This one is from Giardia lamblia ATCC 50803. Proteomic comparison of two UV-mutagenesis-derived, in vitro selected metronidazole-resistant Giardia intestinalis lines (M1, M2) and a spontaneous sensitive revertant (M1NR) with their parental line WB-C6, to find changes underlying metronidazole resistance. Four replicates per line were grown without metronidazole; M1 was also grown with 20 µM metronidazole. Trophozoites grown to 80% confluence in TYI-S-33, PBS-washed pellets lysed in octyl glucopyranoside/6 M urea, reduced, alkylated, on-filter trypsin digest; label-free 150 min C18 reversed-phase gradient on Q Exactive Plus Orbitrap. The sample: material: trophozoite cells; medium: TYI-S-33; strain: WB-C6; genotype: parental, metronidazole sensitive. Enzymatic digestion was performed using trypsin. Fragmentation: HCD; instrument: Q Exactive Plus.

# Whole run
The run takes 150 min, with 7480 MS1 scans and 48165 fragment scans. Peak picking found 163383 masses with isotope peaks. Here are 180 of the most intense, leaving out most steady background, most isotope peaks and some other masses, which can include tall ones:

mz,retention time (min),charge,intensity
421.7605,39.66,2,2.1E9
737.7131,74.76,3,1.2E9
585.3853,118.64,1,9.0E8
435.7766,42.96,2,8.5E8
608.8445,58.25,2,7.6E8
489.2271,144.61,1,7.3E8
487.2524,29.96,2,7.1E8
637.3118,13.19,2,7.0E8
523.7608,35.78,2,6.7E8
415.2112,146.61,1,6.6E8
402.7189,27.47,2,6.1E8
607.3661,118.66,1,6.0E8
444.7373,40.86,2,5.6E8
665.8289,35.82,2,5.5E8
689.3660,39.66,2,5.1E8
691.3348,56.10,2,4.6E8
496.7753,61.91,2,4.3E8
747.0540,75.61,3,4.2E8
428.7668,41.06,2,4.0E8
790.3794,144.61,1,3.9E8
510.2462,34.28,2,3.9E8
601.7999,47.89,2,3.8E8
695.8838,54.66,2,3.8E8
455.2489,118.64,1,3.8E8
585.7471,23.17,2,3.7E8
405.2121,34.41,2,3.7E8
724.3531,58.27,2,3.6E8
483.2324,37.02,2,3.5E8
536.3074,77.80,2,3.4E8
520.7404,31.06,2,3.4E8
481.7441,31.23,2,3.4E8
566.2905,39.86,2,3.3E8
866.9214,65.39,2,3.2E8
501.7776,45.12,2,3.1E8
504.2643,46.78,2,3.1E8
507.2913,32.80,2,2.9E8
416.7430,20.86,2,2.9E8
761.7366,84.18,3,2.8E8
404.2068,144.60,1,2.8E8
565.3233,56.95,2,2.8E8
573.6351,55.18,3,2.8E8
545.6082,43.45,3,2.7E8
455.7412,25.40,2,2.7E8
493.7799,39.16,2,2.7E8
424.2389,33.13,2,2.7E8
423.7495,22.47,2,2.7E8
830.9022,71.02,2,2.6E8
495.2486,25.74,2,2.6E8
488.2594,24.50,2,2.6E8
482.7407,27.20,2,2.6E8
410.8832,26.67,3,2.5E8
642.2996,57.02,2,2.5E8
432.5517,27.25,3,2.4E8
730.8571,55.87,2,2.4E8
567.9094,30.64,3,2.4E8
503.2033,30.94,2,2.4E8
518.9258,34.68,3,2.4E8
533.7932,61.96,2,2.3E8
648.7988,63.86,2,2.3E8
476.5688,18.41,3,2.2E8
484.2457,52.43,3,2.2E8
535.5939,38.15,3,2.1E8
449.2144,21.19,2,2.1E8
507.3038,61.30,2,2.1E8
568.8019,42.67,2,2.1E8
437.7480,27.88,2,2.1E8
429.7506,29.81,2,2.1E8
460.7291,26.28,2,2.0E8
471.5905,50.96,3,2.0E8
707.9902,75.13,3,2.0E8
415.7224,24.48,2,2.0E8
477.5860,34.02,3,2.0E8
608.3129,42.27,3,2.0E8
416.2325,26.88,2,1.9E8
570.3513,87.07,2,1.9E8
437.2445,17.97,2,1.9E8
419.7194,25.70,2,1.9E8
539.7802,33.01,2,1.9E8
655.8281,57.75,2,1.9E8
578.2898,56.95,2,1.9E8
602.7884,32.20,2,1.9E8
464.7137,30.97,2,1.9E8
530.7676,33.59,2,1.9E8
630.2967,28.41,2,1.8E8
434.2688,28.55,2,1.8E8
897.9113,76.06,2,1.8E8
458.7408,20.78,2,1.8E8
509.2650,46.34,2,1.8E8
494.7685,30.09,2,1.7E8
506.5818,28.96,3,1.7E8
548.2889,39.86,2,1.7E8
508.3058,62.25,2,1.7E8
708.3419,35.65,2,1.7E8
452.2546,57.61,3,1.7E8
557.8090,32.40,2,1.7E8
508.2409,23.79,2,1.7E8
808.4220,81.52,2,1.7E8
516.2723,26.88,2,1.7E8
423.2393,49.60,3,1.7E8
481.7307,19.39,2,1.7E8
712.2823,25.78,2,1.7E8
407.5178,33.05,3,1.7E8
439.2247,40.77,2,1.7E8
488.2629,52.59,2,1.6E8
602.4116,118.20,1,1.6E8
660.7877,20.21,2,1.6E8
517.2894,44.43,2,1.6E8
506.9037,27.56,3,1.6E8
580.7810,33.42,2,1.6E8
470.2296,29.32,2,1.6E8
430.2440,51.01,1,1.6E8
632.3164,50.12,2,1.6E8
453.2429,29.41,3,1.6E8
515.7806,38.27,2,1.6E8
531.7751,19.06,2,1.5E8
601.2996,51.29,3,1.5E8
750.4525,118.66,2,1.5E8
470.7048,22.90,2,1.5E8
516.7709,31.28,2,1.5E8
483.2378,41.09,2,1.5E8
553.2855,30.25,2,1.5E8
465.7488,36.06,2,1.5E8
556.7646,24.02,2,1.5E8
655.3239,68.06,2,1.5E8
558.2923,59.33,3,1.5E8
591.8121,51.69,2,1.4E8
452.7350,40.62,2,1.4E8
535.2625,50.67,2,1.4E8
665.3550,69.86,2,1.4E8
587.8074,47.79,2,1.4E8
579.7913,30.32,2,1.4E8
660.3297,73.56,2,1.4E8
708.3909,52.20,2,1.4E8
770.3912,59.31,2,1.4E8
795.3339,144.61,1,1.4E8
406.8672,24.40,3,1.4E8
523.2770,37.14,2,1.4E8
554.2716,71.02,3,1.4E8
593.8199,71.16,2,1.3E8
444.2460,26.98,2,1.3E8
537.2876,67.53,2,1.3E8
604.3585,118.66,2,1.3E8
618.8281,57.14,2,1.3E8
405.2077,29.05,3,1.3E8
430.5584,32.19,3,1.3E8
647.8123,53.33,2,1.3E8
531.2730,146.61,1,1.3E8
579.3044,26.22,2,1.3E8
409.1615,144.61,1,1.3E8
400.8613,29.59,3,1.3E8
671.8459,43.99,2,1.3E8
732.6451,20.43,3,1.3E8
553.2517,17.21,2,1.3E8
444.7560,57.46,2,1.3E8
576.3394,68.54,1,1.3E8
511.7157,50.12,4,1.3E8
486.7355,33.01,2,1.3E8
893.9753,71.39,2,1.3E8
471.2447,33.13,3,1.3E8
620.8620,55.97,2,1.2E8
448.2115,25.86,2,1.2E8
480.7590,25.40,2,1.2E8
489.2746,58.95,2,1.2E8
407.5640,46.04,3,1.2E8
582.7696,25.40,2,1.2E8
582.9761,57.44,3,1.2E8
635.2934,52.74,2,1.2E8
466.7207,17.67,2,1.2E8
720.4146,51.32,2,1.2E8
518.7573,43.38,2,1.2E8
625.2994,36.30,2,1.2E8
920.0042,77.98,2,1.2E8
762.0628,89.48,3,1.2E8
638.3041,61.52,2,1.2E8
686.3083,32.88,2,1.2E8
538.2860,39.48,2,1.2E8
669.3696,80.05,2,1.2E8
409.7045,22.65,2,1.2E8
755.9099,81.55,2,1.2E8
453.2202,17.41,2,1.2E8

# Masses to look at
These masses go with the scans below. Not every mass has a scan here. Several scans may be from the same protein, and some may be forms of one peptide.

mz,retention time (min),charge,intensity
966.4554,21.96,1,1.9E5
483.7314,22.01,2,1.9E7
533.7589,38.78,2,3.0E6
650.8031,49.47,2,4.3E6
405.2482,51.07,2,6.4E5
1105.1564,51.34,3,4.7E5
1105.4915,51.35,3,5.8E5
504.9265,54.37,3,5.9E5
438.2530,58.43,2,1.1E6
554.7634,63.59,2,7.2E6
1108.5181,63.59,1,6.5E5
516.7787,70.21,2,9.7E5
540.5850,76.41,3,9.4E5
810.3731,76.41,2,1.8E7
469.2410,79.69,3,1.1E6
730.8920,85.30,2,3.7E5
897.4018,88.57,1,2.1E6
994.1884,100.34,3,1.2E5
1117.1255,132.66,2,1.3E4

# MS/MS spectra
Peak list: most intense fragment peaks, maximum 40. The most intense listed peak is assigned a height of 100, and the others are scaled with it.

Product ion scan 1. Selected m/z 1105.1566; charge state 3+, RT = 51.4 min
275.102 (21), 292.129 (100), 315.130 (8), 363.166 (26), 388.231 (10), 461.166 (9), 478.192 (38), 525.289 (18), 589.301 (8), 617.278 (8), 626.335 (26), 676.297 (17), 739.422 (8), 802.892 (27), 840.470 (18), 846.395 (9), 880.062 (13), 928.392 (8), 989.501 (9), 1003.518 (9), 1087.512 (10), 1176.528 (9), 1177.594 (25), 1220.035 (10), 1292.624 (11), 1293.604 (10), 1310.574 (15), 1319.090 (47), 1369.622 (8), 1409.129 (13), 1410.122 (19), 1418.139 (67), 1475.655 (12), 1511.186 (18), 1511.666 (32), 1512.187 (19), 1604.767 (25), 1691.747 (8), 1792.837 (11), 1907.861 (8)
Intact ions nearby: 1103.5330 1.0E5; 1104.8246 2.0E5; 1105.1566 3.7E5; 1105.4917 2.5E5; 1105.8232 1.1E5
Leading candidate: YQADPTPTSSQNDDTSPSQDSSYTLTHNVR picked at isotope +1
Confidence: 0.99
Source protein: Phosphoinositide-3-kinase, class 3 (GL50803_0017406, A8B8M9)
Fragment annotation: 388.23 [y3], 525.29 [y4], 626.34 [y5], 739.42 [y6], 840.47 [y7], 1003.52 [y8], 1177.59 [y10], 589.30 [y10(2+)], 1292.62 [y11], 1604.77 [y14], 802.89 [y14(2+)], 846.40 [y15(2+)], 1792.84 [y16], 1907.86 [y17], 1220.04 [y22(2+)], 1319.09 [y24(2+)], 1369.62 [y25(2+)], 1418.14 [y26(2+)], 1475.66 [y27(2+)], 1511.19 [y28(2+)], 292.13 [b2], 363.17 [b3], 478.19 [b4], 676.30 [b6], 1176.53 [b11], 1310.57 [y24-NH3(2+)], 1409.13 [y26-H2O(2+)], 275.10 [b2-NH3], 461.17 [b4-NH3], 315.13 [internal-QAD]

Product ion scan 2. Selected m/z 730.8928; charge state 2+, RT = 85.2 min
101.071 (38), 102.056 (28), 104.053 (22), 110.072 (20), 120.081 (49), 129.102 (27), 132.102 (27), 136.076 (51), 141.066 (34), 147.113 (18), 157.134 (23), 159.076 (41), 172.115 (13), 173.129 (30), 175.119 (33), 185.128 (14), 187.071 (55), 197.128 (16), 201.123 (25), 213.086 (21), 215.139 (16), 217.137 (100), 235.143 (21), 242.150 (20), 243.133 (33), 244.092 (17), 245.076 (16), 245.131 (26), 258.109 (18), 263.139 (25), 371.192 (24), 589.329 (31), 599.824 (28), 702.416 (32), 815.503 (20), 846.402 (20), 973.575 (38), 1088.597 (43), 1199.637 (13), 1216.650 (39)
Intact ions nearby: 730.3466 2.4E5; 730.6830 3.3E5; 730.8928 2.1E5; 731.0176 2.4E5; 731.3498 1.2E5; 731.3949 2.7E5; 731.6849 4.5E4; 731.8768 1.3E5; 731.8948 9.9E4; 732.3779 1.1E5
Leading candidate: MIQDGTLLTALER
Confidence: 0.99
Source protein: Phosphoinositide-3-kinase, class 3 (GL50803_0017406, A8B8M9)
Fragment annotation: 175.12 [y1], 589.33 [y5], 702.42 [y6], 815.50 [y7], 973.58 [y9], 1088.60 [y10], 1216.65 [y11], 245.13 [b2], 1199.64 [y11-NH3], 599.82 [y11-H2O(2+)], 217.14 [a2], 101.07 [immonium Q], 102.06 [immonium E], 104.05 [immonium M]

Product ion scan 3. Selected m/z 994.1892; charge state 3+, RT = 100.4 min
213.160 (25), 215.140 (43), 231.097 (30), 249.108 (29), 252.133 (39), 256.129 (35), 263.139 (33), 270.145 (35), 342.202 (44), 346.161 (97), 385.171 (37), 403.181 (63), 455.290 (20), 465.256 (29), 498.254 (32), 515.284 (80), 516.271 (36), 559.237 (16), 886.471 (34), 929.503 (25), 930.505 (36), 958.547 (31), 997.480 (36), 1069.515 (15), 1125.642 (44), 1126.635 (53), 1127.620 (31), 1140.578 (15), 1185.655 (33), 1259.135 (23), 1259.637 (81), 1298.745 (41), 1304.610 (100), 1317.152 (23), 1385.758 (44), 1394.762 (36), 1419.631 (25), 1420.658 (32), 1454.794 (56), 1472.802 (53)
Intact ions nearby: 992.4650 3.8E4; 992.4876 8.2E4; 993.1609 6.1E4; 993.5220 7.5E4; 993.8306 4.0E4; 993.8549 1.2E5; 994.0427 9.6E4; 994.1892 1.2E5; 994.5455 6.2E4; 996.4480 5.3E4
Leading candidate: EAPPHLLQPVAQLPTSEQAEAALALGPTE picked at isotope +2
Confidence: 0.60
Source protein: Uncharacterized protein (GL50803_008608, A0A644F350), if the peptide is right
Fragment annotation: 249.11 [y2], 346.16 [y3], 403.18 [y4], 516.27 [y5], 886.47 [b8], 1394.76 [b13], 231.10 [y2-H2O], 385.17 [y4-H2O], 498.25 [y5-H2O], 270.15 [a3], 256.13 [internal-GPT]

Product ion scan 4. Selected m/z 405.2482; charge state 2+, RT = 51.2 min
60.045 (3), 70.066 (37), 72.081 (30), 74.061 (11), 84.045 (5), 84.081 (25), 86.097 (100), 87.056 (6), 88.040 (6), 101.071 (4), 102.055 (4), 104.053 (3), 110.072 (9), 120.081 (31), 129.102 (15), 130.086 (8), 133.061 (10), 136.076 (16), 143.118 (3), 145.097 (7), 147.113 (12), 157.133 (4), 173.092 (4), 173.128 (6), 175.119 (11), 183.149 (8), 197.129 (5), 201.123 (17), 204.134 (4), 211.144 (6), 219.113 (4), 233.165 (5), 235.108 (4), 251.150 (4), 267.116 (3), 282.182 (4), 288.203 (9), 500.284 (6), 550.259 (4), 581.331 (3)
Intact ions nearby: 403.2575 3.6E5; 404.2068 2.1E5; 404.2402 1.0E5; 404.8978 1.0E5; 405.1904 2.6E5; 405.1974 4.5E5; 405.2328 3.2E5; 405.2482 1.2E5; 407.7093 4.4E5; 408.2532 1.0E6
Leading candidate: VPLPDIR
Confidence: 0.45
Source protein: Uncharacterized protein (GL50803_008608, A0A644F350), if the peptide is right
Fragment annotation: 175.12 [y1], 288.20 [y2], 500.28 [y4], 197.13 [b2], 183.15 [internal-PL-CO], 211.14 [internal-PL], 70.07 [immonium P], 72.08 [immonium V], 86.10 [immonium L/I], 88.04 [immonium D]

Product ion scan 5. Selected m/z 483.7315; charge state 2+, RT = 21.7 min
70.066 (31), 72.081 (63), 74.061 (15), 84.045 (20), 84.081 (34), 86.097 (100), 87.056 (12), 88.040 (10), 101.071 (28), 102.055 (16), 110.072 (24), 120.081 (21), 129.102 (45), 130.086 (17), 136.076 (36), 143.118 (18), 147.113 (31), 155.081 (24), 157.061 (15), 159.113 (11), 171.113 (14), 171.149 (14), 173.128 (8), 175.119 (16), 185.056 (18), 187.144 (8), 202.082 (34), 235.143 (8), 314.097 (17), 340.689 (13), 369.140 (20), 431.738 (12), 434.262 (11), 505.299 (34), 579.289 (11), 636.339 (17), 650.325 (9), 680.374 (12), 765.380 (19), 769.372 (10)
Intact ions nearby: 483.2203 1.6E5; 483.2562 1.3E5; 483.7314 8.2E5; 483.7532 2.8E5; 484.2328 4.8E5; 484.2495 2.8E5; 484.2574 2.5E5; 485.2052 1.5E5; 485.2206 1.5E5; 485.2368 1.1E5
Leading candidate: SNEMASSLK
Confidence: 0.99
Source protein: NAC-A/B domain-containing protein (DHA2_5604, V6TFM3)
Fragment annotation: 147.11 [y1], 434.26 [y4], 505.30 [y5], 636.34 [y6], 765.38 [y7], 202.08 [b2], 129.10 [y1-H2O], 130.09 [y1-NH3], 185.06 [b2-NH3], 314.10 [b3-NH3], 84.05 [immonium E-H2O], 84.08 [immonium K-NH3], 86.10 [immonium L/I], 87.06 [immonium N], 102.06 [immonium E]

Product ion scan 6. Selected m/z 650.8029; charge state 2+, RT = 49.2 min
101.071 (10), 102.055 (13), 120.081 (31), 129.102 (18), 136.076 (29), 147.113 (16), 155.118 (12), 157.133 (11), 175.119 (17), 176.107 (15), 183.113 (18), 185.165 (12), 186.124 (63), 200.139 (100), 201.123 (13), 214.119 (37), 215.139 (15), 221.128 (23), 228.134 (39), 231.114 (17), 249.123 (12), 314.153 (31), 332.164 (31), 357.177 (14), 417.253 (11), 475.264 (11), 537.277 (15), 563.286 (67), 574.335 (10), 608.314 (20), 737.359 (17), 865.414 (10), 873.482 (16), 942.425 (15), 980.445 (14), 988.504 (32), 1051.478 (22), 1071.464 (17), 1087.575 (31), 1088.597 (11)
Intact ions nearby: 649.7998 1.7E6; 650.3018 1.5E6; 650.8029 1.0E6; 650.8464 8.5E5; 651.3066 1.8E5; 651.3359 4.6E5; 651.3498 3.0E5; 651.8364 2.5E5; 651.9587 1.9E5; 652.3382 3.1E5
Leading candidate: FTADQEAGAFSR picked at isotope +1
Confidence: 0.99
Source protein: Phosphoinositide-3-kinase, class 3 (GL50803_0017406, A8B8M9)
Fragment annotation: 175.12 [y1], 537.28 [y5], 608.31 [y6], 737.36 [y7], 865.41 [y8], 980.45 [y9], 1051.48 [y10], 249.12 [b2], 231.11 [b2-H2O], 221.13 [a2], 101.07 [immonium Q], 102.06 [immonium E], 120.08 [immonium F]

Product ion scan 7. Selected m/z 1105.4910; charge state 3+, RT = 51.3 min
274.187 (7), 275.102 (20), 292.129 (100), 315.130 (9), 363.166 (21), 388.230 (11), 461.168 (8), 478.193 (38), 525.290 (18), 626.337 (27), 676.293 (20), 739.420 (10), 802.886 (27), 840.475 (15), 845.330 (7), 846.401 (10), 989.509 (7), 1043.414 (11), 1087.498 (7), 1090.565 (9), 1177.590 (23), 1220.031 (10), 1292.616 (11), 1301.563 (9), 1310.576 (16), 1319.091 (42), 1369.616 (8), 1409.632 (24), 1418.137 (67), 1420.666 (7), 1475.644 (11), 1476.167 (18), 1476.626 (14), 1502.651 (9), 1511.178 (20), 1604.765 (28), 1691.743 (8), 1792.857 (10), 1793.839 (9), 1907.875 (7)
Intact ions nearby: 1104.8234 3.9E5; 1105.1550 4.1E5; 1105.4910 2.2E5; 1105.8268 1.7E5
Leading candidate: YQADPTPTSSQNDDTSPSQDSSYTLTHNVR picked at isotope +2
Confidence: 0.99
Source protein: Phosphoinositide-3-kinase, class 3 (GL50803_0017406, A8B8M9)
Fragment annotation: 274.19 [y2], 388.23 [y3], 525.29 [y4], 626.34 [y5], 739.42 [y6], 840.48 [y7], 1090.57 [y9], 1177.59 [y10], 1292.62 [y11], 1420.67 [y12], 1604.77 [y14], 802.89 [y14(2+)], 846.40 [y15(2+)], 1792.86 [y16], 1907.88 [y17], 1220.03 [y22(2+)], 1319.09 [y24(2+)], 1369.62 [y25(2+)], 1418.14 [y26(2+)], 1475.64 [y27(2+)], 1511.18 [y28(2+)], 292.13 [b2], 363.17 [b3], 478.19 [b4], 676.29 [b6], 1310.58 [y24-NH3(2+)], 1409.63 [y26-NH3(2+)], 1502.65 [y28-NH3(2+)], 275.10 [b2-NH3], 461.17 [b4-NH3], 315.13 [internal-QAD]

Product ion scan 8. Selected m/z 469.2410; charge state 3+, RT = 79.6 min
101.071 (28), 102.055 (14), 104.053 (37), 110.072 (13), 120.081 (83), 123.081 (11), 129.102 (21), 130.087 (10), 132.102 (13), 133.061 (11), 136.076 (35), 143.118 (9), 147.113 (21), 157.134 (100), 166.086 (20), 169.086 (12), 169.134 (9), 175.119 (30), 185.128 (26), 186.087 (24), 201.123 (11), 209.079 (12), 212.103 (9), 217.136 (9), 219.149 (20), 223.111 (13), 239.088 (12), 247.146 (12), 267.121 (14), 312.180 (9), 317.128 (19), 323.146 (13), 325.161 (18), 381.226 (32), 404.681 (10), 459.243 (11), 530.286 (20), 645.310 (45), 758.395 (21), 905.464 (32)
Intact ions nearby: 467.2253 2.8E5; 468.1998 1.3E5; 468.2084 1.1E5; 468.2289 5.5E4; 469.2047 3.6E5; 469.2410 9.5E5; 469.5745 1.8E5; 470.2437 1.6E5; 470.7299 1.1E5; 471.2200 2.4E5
Leading candidate: AIMGQFIDAFHR
Confidence: 0.98
Source protein: Phosphoinositide-3-kinase, class 3 (GL50803_0017406, A8B8M9)
Fragment annotation: 175.12 [y1], 312.18 [y2], 459.24 [y3], 530.29 [y4], 645.31 [y5], 758.40 [y6], 905.46 [y7], 185.13 [b2], 157.13 [a2], 186.09 [internal-GQ], 317.13 [internal-MGQ], 101.07 [immonium Q], 104.05 [immonium M], 110.07 [immonium H], 120.08 [immonium F]

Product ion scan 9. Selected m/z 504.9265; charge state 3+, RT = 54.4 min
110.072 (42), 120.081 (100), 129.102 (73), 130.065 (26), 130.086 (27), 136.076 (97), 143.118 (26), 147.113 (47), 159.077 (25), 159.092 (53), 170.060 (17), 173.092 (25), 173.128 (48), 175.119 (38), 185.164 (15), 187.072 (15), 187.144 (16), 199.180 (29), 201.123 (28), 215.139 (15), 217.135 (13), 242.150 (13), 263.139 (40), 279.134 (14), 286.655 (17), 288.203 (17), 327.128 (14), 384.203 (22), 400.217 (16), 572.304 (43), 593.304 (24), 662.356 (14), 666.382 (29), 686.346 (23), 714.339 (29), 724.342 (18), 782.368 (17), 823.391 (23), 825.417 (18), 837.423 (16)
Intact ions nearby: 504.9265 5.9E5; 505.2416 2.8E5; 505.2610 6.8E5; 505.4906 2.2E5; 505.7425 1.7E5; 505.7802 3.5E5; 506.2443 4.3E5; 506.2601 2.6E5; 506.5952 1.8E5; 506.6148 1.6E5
Leading candidate: FVHIC[Carbamidomethyl]GINPDNVK
Confidence: 0.90
Source protein: Phosphoinositide-3-kinase, class 3 (GL50803_0017406, A8B8M9)
Fragment annotation: 147.11 [y1], 572.30 [y5], 286.66 [y5(2+)], 686.35 [y6], 400.22 [y7(2+)], 384.20 [b3], 714.34 [b6], 129.10 [y1-H2O], 130.09 [y1-NH3], 327.13 [internal-NPD], 110.07 [immonium H], 120.08 [immonium F]

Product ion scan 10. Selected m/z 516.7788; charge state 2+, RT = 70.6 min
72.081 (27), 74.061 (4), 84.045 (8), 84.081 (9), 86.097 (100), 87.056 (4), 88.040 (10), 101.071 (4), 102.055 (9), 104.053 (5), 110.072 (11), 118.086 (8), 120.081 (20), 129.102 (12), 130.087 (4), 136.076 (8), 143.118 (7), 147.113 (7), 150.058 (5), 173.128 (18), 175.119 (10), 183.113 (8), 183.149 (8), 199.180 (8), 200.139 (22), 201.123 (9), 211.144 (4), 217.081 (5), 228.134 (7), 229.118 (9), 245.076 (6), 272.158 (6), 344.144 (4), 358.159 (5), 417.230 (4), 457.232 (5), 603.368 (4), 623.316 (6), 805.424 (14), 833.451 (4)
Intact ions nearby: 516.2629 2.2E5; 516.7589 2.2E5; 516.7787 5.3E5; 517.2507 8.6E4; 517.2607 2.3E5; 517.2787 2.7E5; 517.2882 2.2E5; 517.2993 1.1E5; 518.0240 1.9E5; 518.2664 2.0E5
Leading candidate: NLSDMLIAR
Confidence: 0.90
Source protein: Phosphoinositide-3-kinase, class 3 (GL50803_0017406, A8B8M9)
Fragment annotation: 175.12 [y1], 603.37 [y5], 805.42 [y7], 228.13 [b2], 87.06 [a1], 200.14 [a2], 86.10 [immonium L/I], 88.04 [immonium D], 104.05 [immonium M]

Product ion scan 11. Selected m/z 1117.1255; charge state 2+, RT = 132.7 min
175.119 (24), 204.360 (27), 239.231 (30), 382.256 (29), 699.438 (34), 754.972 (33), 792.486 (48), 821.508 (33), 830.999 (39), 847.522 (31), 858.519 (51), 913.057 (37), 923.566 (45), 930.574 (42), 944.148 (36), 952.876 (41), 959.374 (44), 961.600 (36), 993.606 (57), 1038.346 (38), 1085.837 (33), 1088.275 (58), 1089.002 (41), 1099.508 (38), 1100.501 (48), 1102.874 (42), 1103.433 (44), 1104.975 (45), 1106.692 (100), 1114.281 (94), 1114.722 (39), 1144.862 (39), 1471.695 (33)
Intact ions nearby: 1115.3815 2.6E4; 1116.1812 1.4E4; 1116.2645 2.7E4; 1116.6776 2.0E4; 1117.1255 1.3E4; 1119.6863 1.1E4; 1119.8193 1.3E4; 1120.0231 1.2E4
Leading candidate: no reliable match

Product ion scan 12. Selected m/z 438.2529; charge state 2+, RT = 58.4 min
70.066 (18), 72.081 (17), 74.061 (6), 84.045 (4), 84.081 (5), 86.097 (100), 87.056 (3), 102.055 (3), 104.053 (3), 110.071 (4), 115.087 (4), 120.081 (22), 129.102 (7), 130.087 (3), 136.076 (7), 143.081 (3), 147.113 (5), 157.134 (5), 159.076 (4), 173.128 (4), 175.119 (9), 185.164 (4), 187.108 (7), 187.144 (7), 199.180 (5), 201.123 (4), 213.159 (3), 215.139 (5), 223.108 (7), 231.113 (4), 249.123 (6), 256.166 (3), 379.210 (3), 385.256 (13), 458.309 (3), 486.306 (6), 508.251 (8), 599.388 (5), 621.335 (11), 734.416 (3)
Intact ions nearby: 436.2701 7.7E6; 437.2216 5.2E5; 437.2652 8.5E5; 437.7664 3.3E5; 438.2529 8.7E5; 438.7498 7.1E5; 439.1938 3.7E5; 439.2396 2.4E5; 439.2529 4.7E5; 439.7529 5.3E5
Leading candidate: EFLTPLR
Confidence: 0.95
Source protein: Guanine nucleotide-binding protein-like 1 (GL50803_0017149, A0A644F960)
Fragment annotation: 175.12 [y1], 385.26 [y3], 486.31 [y4], 599.39 [y5], 102.06 [a1], 249.12 [a2], 187.14 [internal-LT-CO], 215.14 [internal-LT], 70.07 [immonium P], 74.06 [immonium T], 84.05 [immonium E-H2O], 86.10 [immonium L/I], 120.08 [immonium F]

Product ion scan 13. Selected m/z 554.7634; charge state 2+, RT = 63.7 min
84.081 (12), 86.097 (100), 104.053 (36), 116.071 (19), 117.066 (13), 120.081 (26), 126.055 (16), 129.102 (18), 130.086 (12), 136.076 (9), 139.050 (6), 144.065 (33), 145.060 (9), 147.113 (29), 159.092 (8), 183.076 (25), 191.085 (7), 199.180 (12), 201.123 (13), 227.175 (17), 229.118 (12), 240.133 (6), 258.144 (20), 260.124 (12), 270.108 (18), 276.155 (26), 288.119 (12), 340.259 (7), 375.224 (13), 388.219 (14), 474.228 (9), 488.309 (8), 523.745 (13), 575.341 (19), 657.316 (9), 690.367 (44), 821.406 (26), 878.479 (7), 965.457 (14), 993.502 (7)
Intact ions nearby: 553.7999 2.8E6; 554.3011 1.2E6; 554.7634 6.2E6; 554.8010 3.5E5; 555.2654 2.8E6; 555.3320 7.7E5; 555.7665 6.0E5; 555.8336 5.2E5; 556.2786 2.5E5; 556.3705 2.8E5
Leading candidate: [Acetyl]-TGSMDSLVEK
Confidence: 0.99
Source protein: NAC-A/B domain-containing protein (DHA2_5604, V6TFM3)
Fragment annotation: 147.11 [y1], 276.16 [y2], 375.22 [y3], 488.31 [y4], 575.34 [y5], 690.37 [y6], 821.41 [y7], 965.46 [y9], 144.07 [b1], 288.12 [b3], 129.10 [y1-H2O], 130.09 [y1-NH3], 258.14 [y2-H2O], 474.23 [y9-H2O(2+)], 183.08 [b2-H2O], 270.11 [b3-H2O], 116.07 [a1], 260.12 [a3], 117.07 [internal-GS-CO], 145.06 [internal-GS], 201.12 [internal-SL], 229.12 [internal-VE], 84.08 [immonium K-NH3], 86.10 [immonium L/I], 104.05 [immonium M]

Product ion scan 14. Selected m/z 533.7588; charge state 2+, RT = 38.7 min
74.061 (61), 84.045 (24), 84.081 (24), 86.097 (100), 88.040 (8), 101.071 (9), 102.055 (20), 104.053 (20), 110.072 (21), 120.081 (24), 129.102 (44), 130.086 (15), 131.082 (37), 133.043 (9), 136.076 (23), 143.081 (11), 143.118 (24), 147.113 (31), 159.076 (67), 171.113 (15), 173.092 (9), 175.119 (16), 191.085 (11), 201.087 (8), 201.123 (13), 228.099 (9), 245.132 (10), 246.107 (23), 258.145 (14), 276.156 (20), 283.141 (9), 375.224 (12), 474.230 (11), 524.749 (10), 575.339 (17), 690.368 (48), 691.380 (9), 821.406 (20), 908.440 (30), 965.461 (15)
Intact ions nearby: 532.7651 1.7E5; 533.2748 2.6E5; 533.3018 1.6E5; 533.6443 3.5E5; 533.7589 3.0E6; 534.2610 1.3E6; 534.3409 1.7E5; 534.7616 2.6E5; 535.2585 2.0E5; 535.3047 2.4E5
Compared with scan 13, this peptide measures about 42.01 Da lighter. Shared peaks include that scan's y1, y2, y3, y5, y6, y7 and y9. Shifted by that mass: that scan's b3 to 246.11.
Leading candidate: TGSMDSLVEK
Confidence: 0.99
Source protein: NAC-A/B domain-containing protein (DHA2_5604, V6TFM3)
Fragment annotation: 147.11 [y1], 276.16 [y2], 375.22 [y3], 575.34 [y5], 690.37 [y6], 821.41 [y7], 908.44 [y8], 965.46 [y9], 159.08 [b2], 246.11 [b3], 129.10 [y1-H2O], 130.09 [y1-NH3], 258.15 [y2-H2O], 474.23 [y9-H2O(2+)], 228.10 [b3-H2O], 74.06 [a1], 131.08 [a2], 524.75 [parent-H2O(2+)], 201.12 [internal-SL], 84.05 [immonium E-H2O], 84.08 [immonium K-NH3], 86.10 [immonium L/I], 88.04 [immonium D], 102.06 [immonium E], 104.05 [immonium M]

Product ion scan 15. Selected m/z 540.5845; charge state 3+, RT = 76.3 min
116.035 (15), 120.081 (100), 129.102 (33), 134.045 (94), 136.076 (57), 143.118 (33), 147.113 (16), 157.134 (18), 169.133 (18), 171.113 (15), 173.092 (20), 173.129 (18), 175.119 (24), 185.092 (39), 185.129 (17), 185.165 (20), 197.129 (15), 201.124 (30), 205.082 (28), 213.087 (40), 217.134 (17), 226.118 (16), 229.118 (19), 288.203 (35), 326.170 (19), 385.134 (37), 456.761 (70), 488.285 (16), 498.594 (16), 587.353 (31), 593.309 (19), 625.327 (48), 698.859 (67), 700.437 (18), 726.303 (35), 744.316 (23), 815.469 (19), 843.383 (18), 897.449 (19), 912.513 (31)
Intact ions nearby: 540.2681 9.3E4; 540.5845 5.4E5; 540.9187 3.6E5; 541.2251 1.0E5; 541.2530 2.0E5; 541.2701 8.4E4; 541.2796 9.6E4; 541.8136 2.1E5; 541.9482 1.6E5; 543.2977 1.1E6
Leading candidate: ETGDVGNAVLAATTDAD
Confidence: 0.90
Source protein: NAC-A/B domain-containing protein (DHA2_5604, V6TFM3)
Fragment annotation: 134.05 [y1], 205.08 [y2], 744.32 [b8], 843.38 [b9], 116.04 [y1-H2O], 213.09 [b2-H2O], 385.13 [b4-H2O], 726.30 [b8-H2O]

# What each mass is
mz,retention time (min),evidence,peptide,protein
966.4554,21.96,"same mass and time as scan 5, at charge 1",SNEMASSLK,NAC-A/B domain-containing protein (V6TFM3)
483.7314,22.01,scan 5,SNEMASSLK,NAC-A/B domain-containing protein (V6TFM3)
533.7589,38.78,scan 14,TGSMDSLVEK,NAC-A/B domain-containing protein (V6TFM3)
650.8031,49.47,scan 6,FTADQEAGAFSR picked at isotope +1,"Phosphoinositide-3-kinase, class 3 (A8B8M9)"
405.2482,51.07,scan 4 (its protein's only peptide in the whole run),VPLPDIR (only a guess),"Uncharacterized protein (A0A644F350), if the peptide is right (rests on one peptide)"
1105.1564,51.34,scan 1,YQADPTPTSSQNDDTSPSQDSSYTLTHNVR picked at isotope +1,"Phosphoinositide-3-kinase, class 3 (A8B8M9)"
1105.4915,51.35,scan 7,YQADPTPTSSQNDDTSPSQDSSYTLTHNVR picked at isotope +2,"Phosphoinositide-3-kinase, class 3 (A8B8M9)"
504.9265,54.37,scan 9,FVHIC[Carbamidomethyl]GINPDNVK,"Phosphoinositide-3-kinase, class 3 (A8B8M9)"
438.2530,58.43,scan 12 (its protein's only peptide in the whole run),EFLTPLR,Guanine nucleotide-binding protein-like 1 (A0A644F960) (rests on one peptide)
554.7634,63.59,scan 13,[Acetyl]-TGSMDSLVEK,NAC-A/B domain-containing protein (V6TFM3)
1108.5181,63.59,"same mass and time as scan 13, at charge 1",[Acetyl]-TGSMDSLVEK,NAC-A/B domain-containing protein (V6TFM3)
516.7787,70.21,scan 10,NLSDMLIAR,"Phosphoinositide-3-kinase, class 3 (A8B8M9)"
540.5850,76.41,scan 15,ETGDVGNAVLAATTDAD,NAC-A/B domain-containing protein (V6TFM3)
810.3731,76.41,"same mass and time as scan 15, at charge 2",ETGDVGNAVLAATTDAD,NAC-A/B domain-containing protein (V6TFM3)
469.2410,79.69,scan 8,AIMGQFIDAFHR,"Phosphoinositide-3-kinase, class 3 (A8B8M9)"
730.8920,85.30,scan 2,MIQDGTLLTALER,"Phosphoinositide-3-kinase, class 3 (A8B8M9)"
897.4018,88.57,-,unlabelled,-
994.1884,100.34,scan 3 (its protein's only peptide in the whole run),EAPPHLLQPVAQLPTSEQAEAALALGPTE picked at isotope +2 (uncertain),"Uncharacterized protein (A0A644F350), if the peptide is right (rests on one peptide)"
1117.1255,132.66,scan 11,unlabelled,-

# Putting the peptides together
- Scans 1, 2, 6, 7, 8, 9 and 10: 6 peptides of Phosphoinositide-3-kinase, class 3 (GL50803_0017406, A8B8M9). These scans cover residues 299-310, 358-387, 838-846, 937-949, 1100-1112 and 1620-1631 of its 1638 residues.
- Scans 5, 13, 14 and 15: 3 peptides of NAC-A/B domain-containing protein (DHA2_5604, V6TFM3). These scans cover residues 2-11, 57-65 and 119-135 of its 135 residues.